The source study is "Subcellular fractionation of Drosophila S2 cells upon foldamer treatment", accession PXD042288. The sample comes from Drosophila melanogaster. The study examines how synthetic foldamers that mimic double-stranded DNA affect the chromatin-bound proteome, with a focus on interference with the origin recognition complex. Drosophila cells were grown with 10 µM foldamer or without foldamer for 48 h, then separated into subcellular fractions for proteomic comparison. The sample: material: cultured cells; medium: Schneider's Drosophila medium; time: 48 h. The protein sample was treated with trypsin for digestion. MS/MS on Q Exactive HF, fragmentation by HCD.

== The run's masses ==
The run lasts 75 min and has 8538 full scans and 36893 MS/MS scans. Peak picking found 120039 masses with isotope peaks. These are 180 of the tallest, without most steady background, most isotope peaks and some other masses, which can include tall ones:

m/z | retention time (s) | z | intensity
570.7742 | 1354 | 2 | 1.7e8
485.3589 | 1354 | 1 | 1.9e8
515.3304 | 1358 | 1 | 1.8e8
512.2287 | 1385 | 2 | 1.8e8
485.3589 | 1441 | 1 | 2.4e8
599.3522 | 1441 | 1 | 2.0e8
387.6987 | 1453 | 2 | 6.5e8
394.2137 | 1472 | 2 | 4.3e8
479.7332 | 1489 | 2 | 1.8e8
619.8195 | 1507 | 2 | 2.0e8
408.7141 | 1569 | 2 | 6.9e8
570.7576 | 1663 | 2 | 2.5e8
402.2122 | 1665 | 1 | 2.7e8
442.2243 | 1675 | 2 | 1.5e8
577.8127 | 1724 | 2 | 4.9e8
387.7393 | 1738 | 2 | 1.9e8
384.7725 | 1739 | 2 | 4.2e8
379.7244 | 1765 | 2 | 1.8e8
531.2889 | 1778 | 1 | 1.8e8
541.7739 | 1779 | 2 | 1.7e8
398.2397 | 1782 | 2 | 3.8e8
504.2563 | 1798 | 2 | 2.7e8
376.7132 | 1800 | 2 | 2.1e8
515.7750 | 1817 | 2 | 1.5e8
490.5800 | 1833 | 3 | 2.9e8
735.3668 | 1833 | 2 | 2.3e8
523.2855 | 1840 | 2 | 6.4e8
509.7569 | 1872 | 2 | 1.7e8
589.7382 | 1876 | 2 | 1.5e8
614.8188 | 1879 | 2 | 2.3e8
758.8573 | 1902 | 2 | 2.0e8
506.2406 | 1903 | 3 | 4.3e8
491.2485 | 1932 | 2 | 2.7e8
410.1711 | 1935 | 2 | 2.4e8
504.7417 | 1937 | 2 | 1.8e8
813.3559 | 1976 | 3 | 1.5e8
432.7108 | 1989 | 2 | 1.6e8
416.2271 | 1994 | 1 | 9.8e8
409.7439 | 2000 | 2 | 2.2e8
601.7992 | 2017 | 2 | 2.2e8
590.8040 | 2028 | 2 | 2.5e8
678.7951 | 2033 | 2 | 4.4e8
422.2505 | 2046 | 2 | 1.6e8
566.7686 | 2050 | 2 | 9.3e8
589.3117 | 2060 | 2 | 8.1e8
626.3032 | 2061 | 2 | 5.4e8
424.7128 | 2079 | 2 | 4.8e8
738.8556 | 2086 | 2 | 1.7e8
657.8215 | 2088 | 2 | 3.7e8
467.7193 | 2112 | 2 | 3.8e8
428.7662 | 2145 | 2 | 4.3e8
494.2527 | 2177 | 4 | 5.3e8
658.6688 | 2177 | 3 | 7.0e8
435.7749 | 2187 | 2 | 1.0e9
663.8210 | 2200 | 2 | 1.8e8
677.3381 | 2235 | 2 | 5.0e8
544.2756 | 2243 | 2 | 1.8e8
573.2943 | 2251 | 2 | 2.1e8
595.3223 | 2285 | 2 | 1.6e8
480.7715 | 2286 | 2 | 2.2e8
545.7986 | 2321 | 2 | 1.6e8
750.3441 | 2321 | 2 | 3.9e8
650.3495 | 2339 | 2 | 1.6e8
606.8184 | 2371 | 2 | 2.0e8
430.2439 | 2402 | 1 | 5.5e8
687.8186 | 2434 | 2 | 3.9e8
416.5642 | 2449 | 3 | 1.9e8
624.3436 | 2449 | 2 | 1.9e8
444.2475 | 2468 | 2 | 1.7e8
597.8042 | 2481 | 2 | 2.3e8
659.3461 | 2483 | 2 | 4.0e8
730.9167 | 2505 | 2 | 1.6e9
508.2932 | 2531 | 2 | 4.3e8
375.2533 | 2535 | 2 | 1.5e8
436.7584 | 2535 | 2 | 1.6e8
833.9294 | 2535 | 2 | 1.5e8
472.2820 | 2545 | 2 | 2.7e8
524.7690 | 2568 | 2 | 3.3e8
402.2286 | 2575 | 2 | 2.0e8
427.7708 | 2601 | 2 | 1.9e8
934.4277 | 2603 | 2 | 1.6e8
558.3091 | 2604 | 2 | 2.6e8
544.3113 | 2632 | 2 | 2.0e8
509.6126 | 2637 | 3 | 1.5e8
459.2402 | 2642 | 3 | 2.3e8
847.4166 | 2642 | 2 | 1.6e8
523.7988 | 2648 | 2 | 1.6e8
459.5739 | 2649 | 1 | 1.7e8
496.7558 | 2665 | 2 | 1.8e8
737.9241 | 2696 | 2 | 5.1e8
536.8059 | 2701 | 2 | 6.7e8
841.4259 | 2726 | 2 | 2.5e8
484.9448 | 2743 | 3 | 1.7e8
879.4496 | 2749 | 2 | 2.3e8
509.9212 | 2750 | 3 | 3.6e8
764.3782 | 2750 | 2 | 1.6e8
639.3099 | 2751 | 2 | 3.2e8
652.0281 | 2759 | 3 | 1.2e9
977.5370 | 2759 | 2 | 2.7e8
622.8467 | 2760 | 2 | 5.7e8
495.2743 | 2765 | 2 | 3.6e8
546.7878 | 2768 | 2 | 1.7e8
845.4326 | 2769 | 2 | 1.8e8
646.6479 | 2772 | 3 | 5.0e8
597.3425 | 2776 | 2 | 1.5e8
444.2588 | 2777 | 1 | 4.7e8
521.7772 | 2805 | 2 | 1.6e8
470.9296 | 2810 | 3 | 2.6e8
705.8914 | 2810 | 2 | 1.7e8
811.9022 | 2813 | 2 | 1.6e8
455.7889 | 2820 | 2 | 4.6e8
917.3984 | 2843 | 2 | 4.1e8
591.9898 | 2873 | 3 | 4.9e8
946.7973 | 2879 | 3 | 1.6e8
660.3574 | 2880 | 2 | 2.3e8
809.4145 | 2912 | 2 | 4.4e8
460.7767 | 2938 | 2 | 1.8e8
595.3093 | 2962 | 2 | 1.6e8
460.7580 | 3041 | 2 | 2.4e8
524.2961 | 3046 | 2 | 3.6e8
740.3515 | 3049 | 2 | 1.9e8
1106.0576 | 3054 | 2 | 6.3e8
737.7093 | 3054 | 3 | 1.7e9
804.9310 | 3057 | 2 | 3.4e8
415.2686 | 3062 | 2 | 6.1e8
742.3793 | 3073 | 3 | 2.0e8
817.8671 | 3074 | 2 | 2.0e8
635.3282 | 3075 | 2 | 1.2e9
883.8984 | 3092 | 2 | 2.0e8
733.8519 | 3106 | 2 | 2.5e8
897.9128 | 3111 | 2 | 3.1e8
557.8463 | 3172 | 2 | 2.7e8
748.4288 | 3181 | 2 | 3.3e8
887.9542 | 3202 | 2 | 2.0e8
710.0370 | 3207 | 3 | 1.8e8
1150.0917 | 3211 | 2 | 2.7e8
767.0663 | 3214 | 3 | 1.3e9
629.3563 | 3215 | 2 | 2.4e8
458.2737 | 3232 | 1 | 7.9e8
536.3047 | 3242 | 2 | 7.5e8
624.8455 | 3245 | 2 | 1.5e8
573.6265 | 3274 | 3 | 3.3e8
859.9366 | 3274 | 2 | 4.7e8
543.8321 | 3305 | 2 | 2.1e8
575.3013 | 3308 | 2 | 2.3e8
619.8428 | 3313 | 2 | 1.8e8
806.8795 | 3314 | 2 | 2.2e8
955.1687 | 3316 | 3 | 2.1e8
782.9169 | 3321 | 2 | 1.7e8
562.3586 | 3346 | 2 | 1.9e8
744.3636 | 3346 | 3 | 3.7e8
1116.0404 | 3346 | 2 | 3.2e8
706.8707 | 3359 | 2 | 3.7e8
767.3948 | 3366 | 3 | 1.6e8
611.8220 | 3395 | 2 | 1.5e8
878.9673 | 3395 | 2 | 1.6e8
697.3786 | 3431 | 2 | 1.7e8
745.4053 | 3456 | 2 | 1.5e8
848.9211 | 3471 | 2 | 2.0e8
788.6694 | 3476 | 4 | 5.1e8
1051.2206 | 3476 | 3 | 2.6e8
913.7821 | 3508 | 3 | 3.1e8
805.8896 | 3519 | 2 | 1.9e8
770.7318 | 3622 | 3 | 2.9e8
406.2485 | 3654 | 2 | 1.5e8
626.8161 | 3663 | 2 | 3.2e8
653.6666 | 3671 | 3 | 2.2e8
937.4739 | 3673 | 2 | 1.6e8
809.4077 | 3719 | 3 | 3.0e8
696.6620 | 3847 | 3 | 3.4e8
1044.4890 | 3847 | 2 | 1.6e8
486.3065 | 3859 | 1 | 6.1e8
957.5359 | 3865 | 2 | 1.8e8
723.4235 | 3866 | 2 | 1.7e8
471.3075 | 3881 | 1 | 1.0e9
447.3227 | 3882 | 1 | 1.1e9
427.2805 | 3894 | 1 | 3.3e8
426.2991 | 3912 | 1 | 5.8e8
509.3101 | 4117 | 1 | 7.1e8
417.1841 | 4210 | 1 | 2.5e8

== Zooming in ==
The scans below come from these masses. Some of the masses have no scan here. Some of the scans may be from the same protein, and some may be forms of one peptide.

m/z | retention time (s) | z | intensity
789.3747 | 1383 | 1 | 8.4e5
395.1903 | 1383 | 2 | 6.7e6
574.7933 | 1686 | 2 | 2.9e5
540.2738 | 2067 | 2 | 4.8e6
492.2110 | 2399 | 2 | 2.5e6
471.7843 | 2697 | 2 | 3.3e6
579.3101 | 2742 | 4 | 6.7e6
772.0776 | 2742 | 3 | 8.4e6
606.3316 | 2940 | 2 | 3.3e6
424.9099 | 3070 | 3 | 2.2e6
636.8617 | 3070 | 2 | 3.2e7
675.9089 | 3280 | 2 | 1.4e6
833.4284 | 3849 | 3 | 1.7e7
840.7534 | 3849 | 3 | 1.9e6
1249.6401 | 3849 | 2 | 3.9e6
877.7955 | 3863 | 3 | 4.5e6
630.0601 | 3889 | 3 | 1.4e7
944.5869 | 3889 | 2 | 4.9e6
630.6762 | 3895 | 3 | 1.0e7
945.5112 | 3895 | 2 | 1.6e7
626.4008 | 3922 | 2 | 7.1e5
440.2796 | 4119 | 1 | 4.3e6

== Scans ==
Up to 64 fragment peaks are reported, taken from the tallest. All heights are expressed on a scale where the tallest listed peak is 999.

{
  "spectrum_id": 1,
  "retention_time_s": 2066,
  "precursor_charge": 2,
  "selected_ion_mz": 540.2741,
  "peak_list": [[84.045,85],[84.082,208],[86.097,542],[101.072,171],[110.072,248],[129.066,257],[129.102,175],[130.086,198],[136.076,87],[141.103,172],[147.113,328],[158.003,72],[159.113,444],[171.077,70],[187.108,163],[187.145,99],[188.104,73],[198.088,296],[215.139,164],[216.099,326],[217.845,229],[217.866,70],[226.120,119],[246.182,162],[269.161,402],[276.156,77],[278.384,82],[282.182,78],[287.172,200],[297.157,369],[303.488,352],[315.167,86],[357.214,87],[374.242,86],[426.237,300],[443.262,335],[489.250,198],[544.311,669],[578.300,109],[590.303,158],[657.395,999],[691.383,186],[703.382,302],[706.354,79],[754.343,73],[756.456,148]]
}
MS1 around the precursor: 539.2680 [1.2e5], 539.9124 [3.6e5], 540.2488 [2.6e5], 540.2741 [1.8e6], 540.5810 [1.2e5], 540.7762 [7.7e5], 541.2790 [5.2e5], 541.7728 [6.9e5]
Fragment ions: 544.311 (b5+) | 443.262 (b4+) | 147.113 (y1+) | 426.237 (b4-NH3+) | 84.082 (K-NH3 immonium) | 130.086 (y1-NH3+) | 129.102 (y1-H2O+) | 226.120 (b2-H2O+) | 357.214 (y3-H2O+) | 315.167 (DKA internal) | 84.045 (E-H2O immonium) | 276.156 (y2+)
Top hit: KDKATC[+58.0055]VEK
Confidence: 0.90

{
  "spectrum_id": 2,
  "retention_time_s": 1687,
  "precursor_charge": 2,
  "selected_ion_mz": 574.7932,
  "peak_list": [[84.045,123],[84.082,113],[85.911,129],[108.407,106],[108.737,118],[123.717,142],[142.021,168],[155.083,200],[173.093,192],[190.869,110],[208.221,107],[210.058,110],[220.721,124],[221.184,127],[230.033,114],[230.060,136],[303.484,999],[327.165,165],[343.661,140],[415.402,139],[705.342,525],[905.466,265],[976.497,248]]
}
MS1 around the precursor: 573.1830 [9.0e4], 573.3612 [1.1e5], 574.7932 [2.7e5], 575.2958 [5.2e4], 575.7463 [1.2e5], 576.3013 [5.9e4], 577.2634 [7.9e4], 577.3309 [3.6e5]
Fragment ions: 705.342 (y6+) | 905.466 (y8+) | 976.497 (y9+) | 155.083 (b2-H2O+) | 173.093 (b2+) | 327.165 (b4-H2O+) | 84.045 (E-H2O immonium) | 84.082 (K-NH3 immonium)
Top hit: ATATVLSNDEK
Confidence: 0.90

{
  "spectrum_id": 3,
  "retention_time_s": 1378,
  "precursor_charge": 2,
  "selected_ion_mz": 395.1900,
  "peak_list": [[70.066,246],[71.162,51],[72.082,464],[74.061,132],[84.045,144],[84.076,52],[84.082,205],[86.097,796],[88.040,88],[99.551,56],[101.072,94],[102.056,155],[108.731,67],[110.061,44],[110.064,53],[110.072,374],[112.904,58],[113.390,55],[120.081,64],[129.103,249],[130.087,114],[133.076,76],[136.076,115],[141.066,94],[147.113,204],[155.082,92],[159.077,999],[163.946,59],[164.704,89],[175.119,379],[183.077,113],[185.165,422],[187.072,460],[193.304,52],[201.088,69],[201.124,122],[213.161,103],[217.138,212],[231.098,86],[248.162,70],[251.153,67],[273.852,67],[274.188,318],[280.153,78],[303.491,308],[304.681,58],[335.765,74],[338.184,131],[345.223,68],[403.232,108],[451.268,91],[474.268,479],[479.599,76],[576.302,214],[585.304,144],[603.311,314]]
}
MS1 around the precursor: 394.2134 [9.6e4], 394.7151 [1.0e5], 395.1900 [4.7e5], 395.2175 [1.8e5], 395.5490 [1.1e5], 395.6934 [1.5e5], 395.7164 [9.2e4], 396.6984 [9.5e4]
Fragment ions: 159.077 (a2+) | 474.268 (y4+) | 72.082 (V immonium) | 187.072 (b2+) | 175.119 (y1+) | 274.188 (y2+) | 603.311 (y5+) | 102.056 (E immonium) | 585.304 (y5-H2O+) | 84.045 (E-H2O immonium) | 403.232 (y3+) | 88.040 (a1+)
Top hit: DAEAEVR
Confidence: 0.99

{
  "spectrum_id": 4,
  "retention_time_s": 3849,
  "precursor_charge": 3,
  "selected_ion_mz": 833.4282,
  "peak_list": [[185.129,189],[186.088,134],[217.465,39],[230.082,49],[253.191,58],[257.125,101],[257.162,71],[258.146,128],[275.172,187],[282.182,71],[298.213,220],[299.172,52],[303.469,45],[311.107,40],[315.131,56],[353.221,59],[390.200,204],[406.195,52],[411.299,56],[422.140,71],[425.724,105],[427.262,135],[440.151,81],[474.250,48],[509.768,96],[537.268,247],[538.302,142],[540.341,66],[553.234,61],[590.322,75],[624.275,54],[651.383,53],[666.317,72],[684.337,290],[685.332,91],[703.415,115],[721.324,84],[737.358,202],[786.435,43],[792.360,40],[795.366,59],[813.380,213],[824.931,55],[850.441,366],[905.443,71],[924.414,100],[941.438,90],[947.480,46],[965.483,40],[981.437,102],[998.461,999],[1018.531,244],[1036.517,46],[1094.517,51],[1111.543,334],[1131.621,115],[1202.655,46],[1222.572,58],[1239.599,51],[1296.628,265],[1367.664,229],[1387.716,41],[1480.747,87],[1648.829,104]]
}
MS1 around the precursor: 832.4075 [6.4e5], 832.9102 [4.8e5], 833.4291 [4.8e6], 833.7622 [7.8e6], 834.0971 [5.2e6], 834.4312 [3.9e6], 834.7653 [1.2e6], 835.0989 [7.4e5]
Fragment ions: 998.461 (y8+) | 850.441 (b7+) | 1111.543 (y9+) | 684.337 (y5+) | 1296.628 (y11+) | 537.268 (y4+) | 1018.531 (b9+) | 1367.664 (y12+) | 298.213 (b3+) | 813.380 (y6+) | 390.200 (y3+) | 185.129 (b2+) | 275.172 (y2+) | 538.302 (PALAGQ internal) | 186.088 (GQ internal) | 258.146 (y2-NH3+) | 1131.621 (b10+) | 1648.829 (y15+) | 981.437 (y8-NH3+) | 257.125 (AGQ internal) | 924.414 (y7-NH3+) | 941.438 (y7+) | 1480.747 (y13+) | 440.151 (EYM(+15.99) internal) | 257.162 (y2-H2O+) | 422.140 (EYM(+15.99)-H2O internal) | 282.182 (PAL internal) | 540.341 (b5+) | 553.234 (IEYM(+15.99) internal) | 353.221 (PALA internal) | 795.366 (y6-H2O+) | 1222.572 (y10-NH3+) | 315.131 (GQE internal) | 411.299 (b4+) | 299.172 (GQL internal) | 406.195 (IEY internal) | 1239.599 (y10+) | 1094.517 (y9-NH3+) | 1202.655 (b11+) | 311.107 (YM(+15.99) internal)
Top hit: LAIIEYM(+15.99)PALAGQLGQEFFDQK
Confidence: 0.99

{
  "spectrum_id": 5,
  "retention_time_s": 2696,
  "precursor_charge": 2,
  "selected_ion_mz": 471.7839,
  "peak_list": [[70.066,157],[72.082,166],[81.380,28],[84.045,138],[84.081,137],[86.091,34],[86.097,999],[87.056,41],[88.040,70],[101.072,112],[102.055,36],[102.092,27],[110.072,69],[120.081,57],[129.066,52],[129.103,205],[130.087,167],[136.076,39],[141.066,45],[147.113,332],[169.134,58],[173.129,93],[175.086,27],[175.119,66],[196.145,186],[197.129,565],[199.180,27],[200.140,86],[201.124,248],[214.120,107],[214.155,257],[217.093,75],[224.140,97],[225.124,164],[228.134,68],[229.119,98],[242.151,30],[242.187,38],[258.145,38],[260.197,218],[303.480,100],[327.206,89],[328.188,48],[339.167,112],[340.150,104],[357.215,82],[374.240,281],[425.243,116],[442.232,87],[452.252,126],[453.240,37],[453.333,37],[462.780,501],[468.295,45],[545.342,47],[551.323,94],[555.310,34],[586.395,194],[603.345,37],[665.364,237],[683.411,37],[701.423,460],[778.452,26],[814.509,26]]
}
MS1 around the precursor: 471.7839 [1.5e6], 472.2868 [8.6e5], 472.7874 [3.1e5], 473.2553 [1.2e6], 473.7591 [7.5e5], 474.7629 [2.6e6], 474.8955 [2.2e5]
Fragment ions: 86.097 (L/I immonium) | 462.780 (precursor-H2O++) | 701.423 (y6+) | 147.113 (y1+) | 374.240 (y3+) | 214.155 (a2+) | 201.124 (LD-CO internal) | 665.364 (b6-H2O+) | 260.197 (y2+) | 129.103 (y1-H2O+) | 586.395 (y5+) | 130.087 (y1-NH3+) | 72.082 (V immonium) | 225.124 (b2-NH3+) | 84.045 (Q-NH3 immonium) | 84.081 (K-NH3 immonium) | 452.252 (b4-H2O+) | 101.072 (a1+) | 339.167 (b3-H2O+) | 214.120 (VN internal) | 340.150 (b3-NH3+) | 229.119 (LD internal) | 224.140 (b2-H2O+) | 551.323 (b5-H2O+) | 327.206 (IVN internal) | 442.232 (DIVN internal) | 200.140 (NL-CO internal) | 357.215 (y3-NH3+) | 88.040 (D immonium) | 228.134 (NL internal) | 328.188 (DIV internal) | 87.056 (N immonium) | 242.187 (y2-H2O+) | 683.411 (y6-H2O+) | 453.240 (b4-NH3+) | 242.151 (b2+) | 778.452 (b7-H2O+) | 814.509 (y7+)
Top hit: QLDIVNLK
Confidence: 0.90

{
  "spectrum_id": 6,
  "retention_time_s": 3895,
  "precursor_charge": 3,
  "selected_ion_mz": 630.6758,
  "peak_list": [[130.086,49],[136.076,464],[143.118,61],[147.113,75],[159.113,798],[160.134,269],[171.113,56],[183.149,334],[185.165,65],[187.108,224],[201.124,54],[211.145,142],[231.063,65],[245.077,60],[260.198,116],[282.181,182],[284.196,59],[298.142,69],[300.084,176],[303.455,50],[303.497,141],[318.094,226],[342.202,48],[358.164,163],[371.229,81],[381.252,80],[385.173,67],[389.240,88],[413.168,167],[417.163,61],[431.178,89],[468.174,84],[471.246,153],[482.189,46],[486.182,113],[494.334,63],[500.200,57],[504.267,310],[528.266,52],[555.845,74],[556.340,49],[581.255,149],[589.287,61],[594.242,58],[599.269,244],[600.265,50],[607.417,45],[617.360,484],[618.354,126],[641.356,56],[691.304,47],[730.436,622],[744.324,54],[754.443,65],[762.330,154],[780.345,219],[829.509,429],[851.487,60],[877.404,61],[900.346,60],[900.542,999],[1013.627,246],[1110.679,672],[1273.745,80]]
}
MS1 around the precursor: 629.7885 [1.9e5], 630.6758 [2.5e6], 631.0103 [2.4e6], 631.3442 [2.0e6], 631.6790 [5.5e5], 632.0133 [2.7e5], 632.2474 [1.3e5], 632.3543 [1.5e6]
Fragment ions: 900.542 (y8+) | 159.113 (a2+) | 1110.679 (y10+) | 730.436 (y6+) | 136.076 (Y immonium) | 829.509 (y7+) | 183.149 (PI-CO internal) | 504.267 (y4+) | 1013.627 (y9+) | 599.269 (b6-H2O+) | 318.094 (DDS internal) | 187.108 (b2+) | 780.345 (b7+) | 282.181 (PIA internal) | 300.084 (DDS-H2O internal) | 358.164 (IDE internal) | 762.330 (b7-H2O+) | 471.246 (LIDE internal) | 211.145 (PI internal) | 260.198 (y2+) | 486.182 (b5-H2O+) | 431.178 (DDSL internal) | 389.240 (y3+) | 371.229 (y3-H2O+) | 381.252 (PIAV internal) | 1273.745 (y11+) | 147.113 (y1+) | 555.845 (y10++) | 231.063 (DD internal) | 494.334 (PIAVL internal) | 143.118 (AV-CO internal) | 877.404 (b8+) | 417.163 (b4+) | 245.077 (DE internal) | 284.196 (IAV internal) | 171.113 (AV internal) | 201.124 (SL internal) | 130.086 (y1-NH3+) | 342.202 (LID internal) | 607.417 (PIAVLI internal)
Top hit: SVDDSLYPIAVLIDELK
Confidence: 0.99

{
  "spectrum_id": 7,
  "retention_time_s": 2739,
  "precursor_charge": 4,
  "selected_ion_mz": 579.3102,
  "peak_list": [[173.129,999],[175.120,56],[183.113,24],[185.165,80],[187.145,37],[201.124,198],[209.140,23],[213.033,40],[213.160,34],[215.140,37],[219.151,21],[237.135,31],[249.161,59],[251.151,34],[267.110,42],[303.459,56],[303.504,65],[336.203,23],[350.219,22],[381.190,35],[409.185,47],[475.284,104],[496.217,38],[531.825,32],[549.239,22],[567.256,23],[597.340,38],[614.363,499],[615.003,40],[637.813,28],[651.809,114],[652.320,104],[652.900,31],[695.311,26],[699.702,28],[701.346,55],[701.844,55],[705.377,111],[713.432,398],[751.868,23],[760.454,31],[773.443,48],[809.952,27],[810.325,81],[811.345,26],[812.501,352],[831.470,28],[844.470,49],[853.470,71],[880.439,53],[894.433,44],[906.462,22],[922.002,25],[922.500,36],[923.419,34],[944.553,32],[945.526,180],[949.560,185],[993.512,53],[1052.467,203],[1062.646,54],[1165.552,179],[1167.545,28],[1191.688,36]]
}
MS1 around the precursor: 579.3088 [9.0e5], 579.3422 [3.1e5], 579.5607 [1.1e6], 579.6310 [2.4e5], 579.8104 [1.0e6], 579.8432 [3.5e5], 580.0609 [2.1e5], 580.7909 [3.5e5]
Fragment ions: 173.129 (a2+) | 614.363 (y5+) | 713.432 (y6+) | 812.501 (y7+) | 201.124 (b2+) | 949.560 (y8+) | 705.377 (y19+++) | 475.284 (y8++) | 853.470 (y15++) | 175.120 (y1+) | 1062.646 (y9+) | 844.470 (y15-H2O++) | 409.185 (AAEH internal) | 267.110 (EH internal) | 615.003 (y16+++) | 597.340 (y5-NH3+) | 187.145 (TL-CO internal) | 215.140 (TL internal) | 1191.688 (y10+) | 922.500 (y16++ 13C) | 251.151 (IH internal) | 531.825 (y9++) | 237.135 (HV internal) | 809.952 (y14++) | 922.002 (y16++) | 183.113 (b2-H2O+) | 209.140 (HV-CO internal) | 336.203 (HVV internal) | 751.868 (b14++) | 350.219 (IHV internal)
Top hit: TVAAEHSAQDLEIHVVPTLQR
Confidence: 0.99

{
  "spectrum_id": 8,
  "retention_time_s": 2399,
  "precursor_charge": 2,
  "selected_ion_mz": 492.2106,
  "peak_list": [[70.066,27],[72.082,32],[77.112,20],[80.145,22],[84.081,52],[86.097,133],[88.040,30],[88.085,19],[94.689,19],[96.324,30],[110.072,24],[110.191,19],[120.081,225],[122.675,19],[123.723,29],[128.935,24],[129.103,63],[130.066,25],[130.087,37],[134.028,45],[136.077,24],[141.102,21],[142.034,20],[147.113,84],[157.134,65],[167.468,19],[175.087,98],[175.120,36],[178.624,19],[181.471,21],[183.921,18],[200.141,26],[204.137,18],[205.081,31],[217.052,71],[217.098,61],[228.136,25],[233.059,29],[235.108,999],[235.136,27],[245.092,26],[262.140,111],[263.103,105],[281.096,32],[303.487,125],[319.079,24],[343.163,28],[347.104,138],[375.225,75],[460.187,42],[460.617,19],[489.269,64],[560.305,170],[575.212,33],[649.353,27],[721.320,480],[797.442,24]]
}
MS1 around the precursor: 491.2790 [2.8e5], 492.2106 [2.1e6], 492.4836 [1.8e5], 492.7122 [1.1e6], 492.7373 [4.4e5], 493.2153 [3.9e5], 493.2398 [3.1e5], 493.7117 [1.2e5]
Fragment ions: 235.108 (a2+) | 721.320 (y6+) | 120.081 (F immonium) | 560.305 (y5+) | 347.104 (C[+58.0055]AN internal) | 86.097 (L/I immonium) | 262.140 (y2+) | 263.103 (b2+) | 147.113 (y1+) | 375.225 (y3+) | 489.269 (y4+) | 129.103 (y1-H2O+) | 84.081 (K-NH3 immonium) | 460.187 (C[+58.0055]ANL internal) | 130.087 (y1-NH3+) | 88.040 (a1+) | 233.059 (C[+58.0055]A internal) | 343.163 (NLD internal) | 245.092 (b2-H2O+) | 200.141 (NL-CO internal) | 228.136 (NL internal)
Top hit: DFC[+58.0055]ANLDK
Confidence: 0.90

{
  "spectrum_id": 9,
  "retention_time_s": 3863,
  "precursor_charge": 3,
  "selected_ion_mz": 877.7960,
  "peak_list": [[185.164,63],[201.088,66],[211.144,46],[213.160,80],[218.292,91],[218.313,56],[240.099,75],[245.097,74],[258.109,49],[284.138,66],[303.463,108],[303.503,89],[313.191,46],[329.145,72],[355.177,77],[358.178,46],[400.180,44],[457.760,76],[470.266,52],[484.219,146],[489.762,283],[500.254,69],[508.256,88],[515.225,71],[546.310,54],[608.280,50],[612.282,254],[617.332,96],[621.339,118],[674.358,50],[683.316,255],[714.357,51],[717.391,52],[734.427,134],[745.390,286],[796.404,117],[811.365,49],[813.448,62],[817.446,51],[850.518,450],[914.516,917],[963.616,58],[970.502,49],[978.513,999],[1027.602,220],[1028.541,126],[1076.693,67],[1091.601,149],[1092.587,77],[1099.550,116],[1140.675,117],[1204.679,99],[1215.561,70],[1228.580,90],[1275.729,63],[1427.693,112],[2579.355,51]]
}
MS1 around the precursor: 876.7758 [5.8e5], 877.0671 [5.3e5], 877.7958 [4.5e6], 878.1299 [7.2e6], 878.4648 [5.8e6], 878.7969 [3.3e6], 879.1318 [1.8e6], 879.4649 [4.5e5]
Fragment ions: 978.513 (y8+) | 914.516 (y8-CH4SO+) | 745.390 (b7+) | 489.762 (y8++) | 683.316 (PWAEQA internal) | 612.282 (PWAEQ internal) | 1027.602 (y9-CH4SO+) | 1091.601 (y9+) | 484.219 (PWAE internal) | 734.427 (y6+) | 621.339 (y5+) | 1099.550 (b10+) | 1427.693 (b13+) | 1204.679 (y10+) | 617.332 (b5+) | 1228.580 (b11+) | 508.256 (y4+) | 213.160 (b2+) | 355.177 (APW internal) | 457.760 (y8-CH4SO++) | 240.099 (EQ-H2O internal) | 245.097 (PM(+15.99) internal) | 329.145 (AEQ internal) | 515.225 (WAEQ internal) | 201.088 (AE internal) | 284.138 (PW internal) | 1275.729 (y11+) | 185.164 (a2+) | 546.310 (y9++) | 470.266 (b4+) | 717.391 (y6-NH3+) | 674.358 (b6+) | 258.109 (EQ internal) | 970.502 (y17-H2O++) | 358.178 (IPM(+15.99) internal) | 211.144 (IP internal) | 400.180 (AEQA internal)
Top hit: LVEQFGAPWAEQAIIPM(+15.99)ILVM(+15.99)SR
Confidence: 0.99

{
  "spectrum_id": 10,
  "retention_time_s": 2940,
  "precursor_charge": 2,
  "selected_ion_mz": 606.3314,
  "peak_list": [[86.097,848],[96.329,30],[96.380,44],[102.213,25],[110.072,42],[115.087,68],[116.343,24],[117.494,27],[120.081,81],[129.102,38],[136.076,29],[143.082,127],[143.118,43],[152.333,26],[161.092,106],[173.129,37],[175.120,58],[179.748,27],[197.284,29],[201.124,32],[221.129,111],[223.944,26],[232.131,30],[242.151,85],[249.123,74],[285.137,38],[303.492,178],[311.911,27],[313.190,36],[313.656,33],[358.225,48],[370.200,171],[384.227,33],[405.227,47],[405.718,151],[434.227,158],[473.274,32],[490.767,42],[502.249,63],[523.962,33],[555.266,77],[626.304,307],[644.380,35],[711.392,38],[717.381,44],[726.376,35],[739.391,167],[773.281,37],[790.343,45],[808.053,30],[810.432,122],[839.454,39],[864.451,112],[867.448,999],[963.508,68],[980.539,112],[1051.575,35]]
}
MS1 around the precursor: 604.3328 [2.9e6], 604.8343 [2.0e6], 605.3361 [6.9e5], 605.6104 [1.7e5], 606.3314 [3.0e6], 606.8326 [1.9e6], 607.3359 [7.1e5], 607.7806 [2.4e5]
Fragment ions: 867.448 (b9+) | 86.097 (L/I immonium) | 626.304 (b6+) | 370.200 (b7++) | 739.391 (b7+) | 434.227 (b9++) | 405.718 (b8++) | 143.082 (y2-H2O+) | 810.432 (b8+) | 980.539 (b10+) | 161.092 (y2+) | 242.151 (IAG internal) | 120.081 (F immonium) | 555.266 (b5+) | 963.508 (b10-NH3+) | 490.767 (b10++) | 110.072 (H immonium) | 839.454 (y10-NH3+) | 285.137 (b2+) | 711.392 (a7+) | 313.190 (QAI internal) | 1051.575 (b11+) | 384.227 (AQAI internal) | 313.656 (b6++) | 473.274 (y6+) | 232.131 (y3+)
Top hit: HFAAQAIAGIAAA
Confidence: 0.99

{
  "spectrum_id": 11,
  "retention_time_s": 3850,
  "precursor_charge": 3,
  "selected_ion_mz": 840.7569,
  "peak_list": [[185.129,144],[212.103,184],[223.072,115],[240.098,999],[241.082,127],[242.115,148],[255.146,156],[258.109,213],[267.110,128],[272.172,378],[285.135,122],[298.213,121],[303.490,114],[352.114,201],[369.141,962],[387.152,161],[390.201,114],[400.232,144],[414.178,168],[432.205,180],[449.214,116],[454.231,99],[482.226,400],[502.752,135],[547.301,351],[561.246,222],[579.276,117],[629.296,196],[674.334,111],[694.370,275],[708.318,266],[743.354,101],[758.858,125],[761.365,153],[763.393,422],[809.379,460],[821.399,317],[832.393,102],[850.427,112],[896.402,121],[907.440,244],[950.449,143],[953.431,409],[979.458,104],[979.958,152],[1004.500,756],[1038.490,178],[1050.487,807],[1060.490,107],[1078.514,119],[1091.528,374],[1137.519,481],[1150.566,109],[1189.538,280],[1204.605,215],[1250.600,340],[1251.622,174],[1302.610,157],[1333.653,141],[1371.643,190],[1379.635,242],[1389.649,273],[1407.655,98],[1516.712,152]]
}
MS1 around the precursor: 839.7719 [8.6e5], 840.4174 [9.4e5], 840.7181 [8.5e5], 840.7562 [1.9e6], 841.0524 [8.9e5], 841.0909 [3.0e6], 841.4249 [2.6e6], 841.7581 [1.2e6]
Fragment ions: no ion series assigned
Top hit: unknown

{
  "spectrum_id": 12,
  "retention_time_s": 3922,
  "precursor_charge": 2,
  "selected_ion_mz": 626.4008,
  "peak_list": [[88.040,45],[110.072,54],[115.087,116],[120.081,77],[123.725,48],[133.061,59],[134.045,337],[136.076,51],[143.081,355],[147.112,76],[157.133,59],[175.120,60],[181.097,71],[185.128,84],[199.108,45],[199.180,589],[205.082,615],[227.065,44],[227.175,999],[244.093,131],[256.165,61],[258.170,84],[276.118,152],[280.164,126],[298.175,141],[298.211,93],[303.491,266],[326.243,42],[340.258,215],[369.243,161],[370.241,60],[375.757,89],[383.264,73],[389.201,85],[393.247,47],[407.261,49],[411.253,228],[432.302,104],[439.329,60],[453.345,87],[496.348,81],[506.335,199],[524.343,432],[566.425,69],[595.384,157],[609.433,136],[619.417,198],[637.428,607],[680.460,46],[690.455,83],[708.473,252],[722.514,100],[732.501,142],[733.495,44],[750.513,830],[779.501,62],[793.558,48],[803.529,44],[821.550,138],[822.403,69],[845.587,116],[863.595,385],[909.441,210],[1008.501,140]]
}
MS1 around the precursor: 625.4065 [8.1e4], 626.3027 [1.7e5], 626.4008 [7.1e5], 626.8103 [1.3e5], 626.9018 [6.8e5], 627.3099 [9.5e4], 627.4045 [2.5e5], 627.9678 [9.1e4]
Fragment ions: 227.175 (b2+) | 750.513 (b7+) | 205.082 (y2+) | 637.428 (b6+) | 199.180 (a2+) | 524.343 (PTVLL internal) | 863.595 (b8+) | 143.081 (AA internal) | 134.045 (y1+) | 340.258 (b3+) | 619.417 (b6-H2O+) | 276.118 (y3+) | 732.501 (b7-H2O+) | 298.175 (PTV internal) | 609.433 (a6+) | 280.164 (PTV-H2O internal) | 845.587 (b8-H2O+) | 115.087 (AA-CO internal) | 722.514 (a7+) | 298.211 (LLA internal) | 389.201 (y4+) | 185.128 (LA internal) | 181.097 (PT-H2O internal) | 256.165 (LAA internal) | 439.329 (VLLL internal) | 157.133 (LA-CO internal) | 199.108 (PT internal) | 88.040 (D immonium) | 326.243 (VLL internal)
Top hit: LLLPTVLLLAAD
Confidence: 0.99

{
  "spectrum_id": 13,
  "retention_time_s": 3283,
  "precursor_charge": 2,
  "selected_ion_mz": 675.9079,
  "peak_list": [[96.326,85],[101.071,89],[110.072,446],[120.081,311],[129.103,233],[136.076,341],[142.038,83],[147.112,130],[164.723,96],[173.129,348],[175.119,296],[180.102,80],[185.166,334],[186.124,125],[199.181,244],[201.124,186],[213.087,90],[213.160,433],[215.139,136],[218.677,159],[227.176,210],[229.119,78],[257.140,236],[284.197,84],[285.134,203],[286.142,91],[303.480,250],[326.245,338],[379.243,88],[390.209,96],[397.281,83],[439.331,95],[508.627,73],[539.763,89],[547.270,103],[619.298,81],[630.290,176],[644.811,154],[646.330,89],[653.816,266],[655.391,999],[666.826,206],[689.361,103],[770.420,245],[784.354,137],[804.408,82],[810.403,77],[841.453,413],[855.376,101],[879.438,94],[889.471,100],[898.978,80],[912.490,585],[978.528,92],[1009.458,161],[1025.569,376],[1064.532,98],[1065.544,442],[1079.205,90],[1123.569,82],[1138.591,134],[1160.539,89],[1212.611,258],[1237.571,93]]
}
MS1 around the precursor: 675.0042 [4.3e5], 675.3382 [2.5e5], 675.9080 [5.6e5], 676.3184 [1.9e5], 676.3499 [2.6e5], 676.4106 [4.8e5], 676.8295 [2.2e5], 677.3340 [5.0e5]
Fragment ions: 655.391 (y6+) | 912.490 (y9+) | 213.160 (b2+) | 841.453 (y8+) | 1025.569 (y10+) | 326.245 (b3+) | 185.166 (a2+) | 175.119 (y1+) | 770.420 (y7+) | 439.331 (b4+)
Top hit: VLLLAADPVANVR
Confidence: 0.99

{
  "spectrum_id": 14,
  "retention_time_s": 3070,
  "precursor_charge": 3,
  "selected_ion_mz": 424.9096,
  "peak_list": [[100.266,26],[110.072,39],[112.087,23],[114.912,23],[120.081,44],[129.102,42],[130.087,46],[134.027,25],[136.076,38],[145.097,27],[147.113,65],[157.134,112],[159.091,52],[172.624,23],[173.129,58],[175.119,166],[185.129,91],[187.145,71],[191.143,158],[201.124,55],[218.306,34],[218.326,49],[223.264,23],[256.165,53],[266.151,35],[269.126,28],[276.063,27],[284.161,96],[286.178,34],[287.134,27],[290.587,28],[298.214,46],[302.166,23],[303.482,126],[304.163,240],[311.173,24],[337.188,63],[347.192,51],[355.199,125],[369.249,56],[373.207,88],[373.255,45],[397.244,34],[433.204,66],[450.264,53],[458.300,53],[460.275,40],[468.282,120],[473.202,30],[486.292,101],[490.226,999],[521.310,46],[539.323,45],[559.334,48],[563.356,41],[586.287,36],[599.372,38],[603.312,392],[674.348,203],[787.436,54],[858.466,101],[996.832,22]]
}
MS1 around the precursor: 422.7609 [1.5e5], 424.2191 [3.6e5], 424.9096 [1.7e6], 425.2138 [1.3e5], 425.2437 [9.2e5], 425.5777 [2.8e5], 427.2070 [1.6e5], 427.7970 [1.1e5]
Fragment ions: 490.226 (y4+) | 603.312 (y5+) | 304.163 (y2+) | 674.348 (y6+) | 175.119 (y1+) | 468.282 (b5-H2O+) | 157.134 (IA-CO internal) | 486.292 (b5+) | 858.466 (y8+) | 284.161 (b3-H2O+) | 185.129 (IA internal) | 373.207 (STIA internal) | 433.204 (y3+) | 173.129 (a2+) | 369.249 (IALA internal) | 201.124 (b2+) | 787.436 (y7+) | 458.300 (a5+) | 256.165 (ALA internal) | 298.214 (IAL internal) | 599.372 (b6+) | 586.287 (y5-NH3+) | 286.178 (TIA internal) | 397.244 (b4-H2O+) | 473.202 (y4-NH3+) | 287.134 (y2-NH3+) | 112.087 (R-NH3 immonium)
Top hit: LSTIALALGEER
Confidence: 0.99

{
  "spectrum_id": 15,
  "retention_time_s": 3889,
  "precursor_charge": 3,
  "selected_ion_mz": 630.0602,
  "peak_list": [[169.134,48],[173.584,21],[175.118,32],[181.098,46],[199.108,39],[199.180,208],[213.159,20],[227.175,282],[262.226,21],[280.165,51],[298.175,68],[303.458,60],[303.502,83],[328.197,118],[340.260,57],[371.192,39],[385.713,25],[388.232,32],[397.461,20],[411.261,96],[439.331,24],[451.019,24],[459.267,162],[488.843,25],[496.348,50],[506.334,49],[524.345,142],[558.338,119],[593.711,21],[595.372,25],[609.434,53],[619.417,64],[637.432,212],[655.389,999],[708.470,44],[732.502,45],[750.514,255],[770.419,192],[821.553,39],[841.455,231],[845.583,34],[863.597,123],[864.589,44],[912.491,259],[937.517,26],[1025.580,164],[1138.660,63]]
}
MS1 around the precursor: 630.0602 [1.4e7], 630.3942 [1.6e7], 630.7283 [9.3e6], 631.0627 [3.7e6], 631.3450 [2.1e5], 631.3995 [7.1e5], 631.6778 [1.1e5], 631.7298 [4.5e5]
Against scan 13, this peptide measures about 537.36 Da heavier. Shared peaks include that scan's y1+, y6+, y7+, y8+, y9+ and y10+. Shifted by that mass: scan 13's b2+ to 750.514 (b7+ here), b3+ to 863.597 (b8+ here).
Fragment ions: 655.389 (y6+) | 227.175 (b2+) | 912.491 (y9+) | 750.514 (b7+) | 841.455 (y8+) | 637.432 (b6+) | 199.180 (a2+) | 770.419 (y7+) | 1025.580 (y10+) | 459.267 (y4+) | 524.345 (PTVLL internal) | 863.597 (b8+) | 558.338 (y5+) | 328.197 (y6++) | 411.261 (LPTV internal) | 298.175 (PTV internal) | 619.417 (b6-H2O+) | 1138.660 (y11+) | 340.260 (b3+) | 609.434 (a6+) | 280.165 (PTV-H2O internal) | 181.098 (PT-H2O internal) | 732.502 (b7-H2O+) | 199.108 (PT internal) | 371.192 (LAAD internal) | 845.583 (b8-H2O+) | 388.232 (y3+) | 175.118 (y1+) | 385.713 (y7++) | 439.331 (VLLL internal) | 213.159 (VL internal)
Top hit: LLLPTVLLLAADPVANVR
Confidence: 0.99

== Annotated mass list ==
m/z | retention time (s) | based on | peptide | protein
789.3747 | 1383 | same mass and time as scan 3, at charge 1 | DAEAEVR | Pp2A-29B
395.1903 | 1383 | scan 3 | DAEAEVR | Pp2A-29B
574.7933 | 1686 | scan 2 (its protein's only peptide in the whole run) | ATATVLSNDEK | alpha-Est10 (rests on one peptide)
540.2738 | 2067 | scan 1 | KDKATC[+58.0055]VEK | TF of Bos taurus, a contaminant
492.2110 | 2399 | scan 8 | DFC[+58.0055]ANLDK | Pp2A-29B
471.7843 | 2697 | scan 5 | QLDIVNLK | -
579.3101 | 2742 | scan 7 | TVAAEHSAQDLEIHVVPTLQR | Pp2A-29B
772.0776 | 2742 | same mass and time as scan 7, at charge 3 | TVAAEHSAQDLEIHVVPTLQR | Pp2A-29B
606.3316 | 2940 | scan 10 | HFAAQAIAGIAAA | Pp2A-29B
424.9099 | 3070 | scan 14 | LSTIALALGEER | Pp2A-29B
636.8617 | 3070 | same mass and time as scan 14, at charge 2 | LSTIALALGEER | Pp2A-29B
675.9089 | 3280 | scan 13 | VLLLAADPVANVR | Pp2A-29B
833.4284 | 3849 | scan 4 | LAIIEYM(+15.99)PALAGQLGQEFFDQK | Pp2A-29B
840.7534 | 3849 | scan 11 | unlabelled | -
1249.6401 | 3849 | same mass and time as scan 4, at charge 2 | LAIIEYM(+15.99)PALAGQLGQEFFDQK | Pp2A-29B
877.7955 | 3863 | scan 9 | LVEQFGAPWAEQAIIPM(+15.99)ILVM(+15.99)SR | Pp2A-29B
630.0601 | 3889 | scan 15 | LLLPTVLLLAADPVANVR | Pp2A-29B
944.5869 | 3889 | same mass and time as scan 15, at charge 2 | LLLPTVLLLAADPVANVR | Pp2A-29B
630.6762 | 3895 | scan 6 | SVDDSLYPIAVLIDELK | Pp2A-29B
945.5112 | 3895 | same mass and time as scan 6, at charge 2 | SVDDSLYPIAVLIDELK | Pp2A-29B
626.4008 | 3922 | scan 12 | LLLPTVLLLAAD | Pp2A-29B
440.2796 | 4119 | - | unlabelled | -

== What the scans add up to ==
- Scans 3, 4, 6, 7, 8, 9, 10, 12, 13, 14 and 15: 11 peptides of Serine/threonine-protein phosphatase PP2A 65 kDa regulatory subunit (Pp2A-29B, P36179). These scans cover residues 7-23, 37-48, 116-136, 295-301, 310-317, 423-444, 471-493, 522-539 and 579-591 of its 591 residues.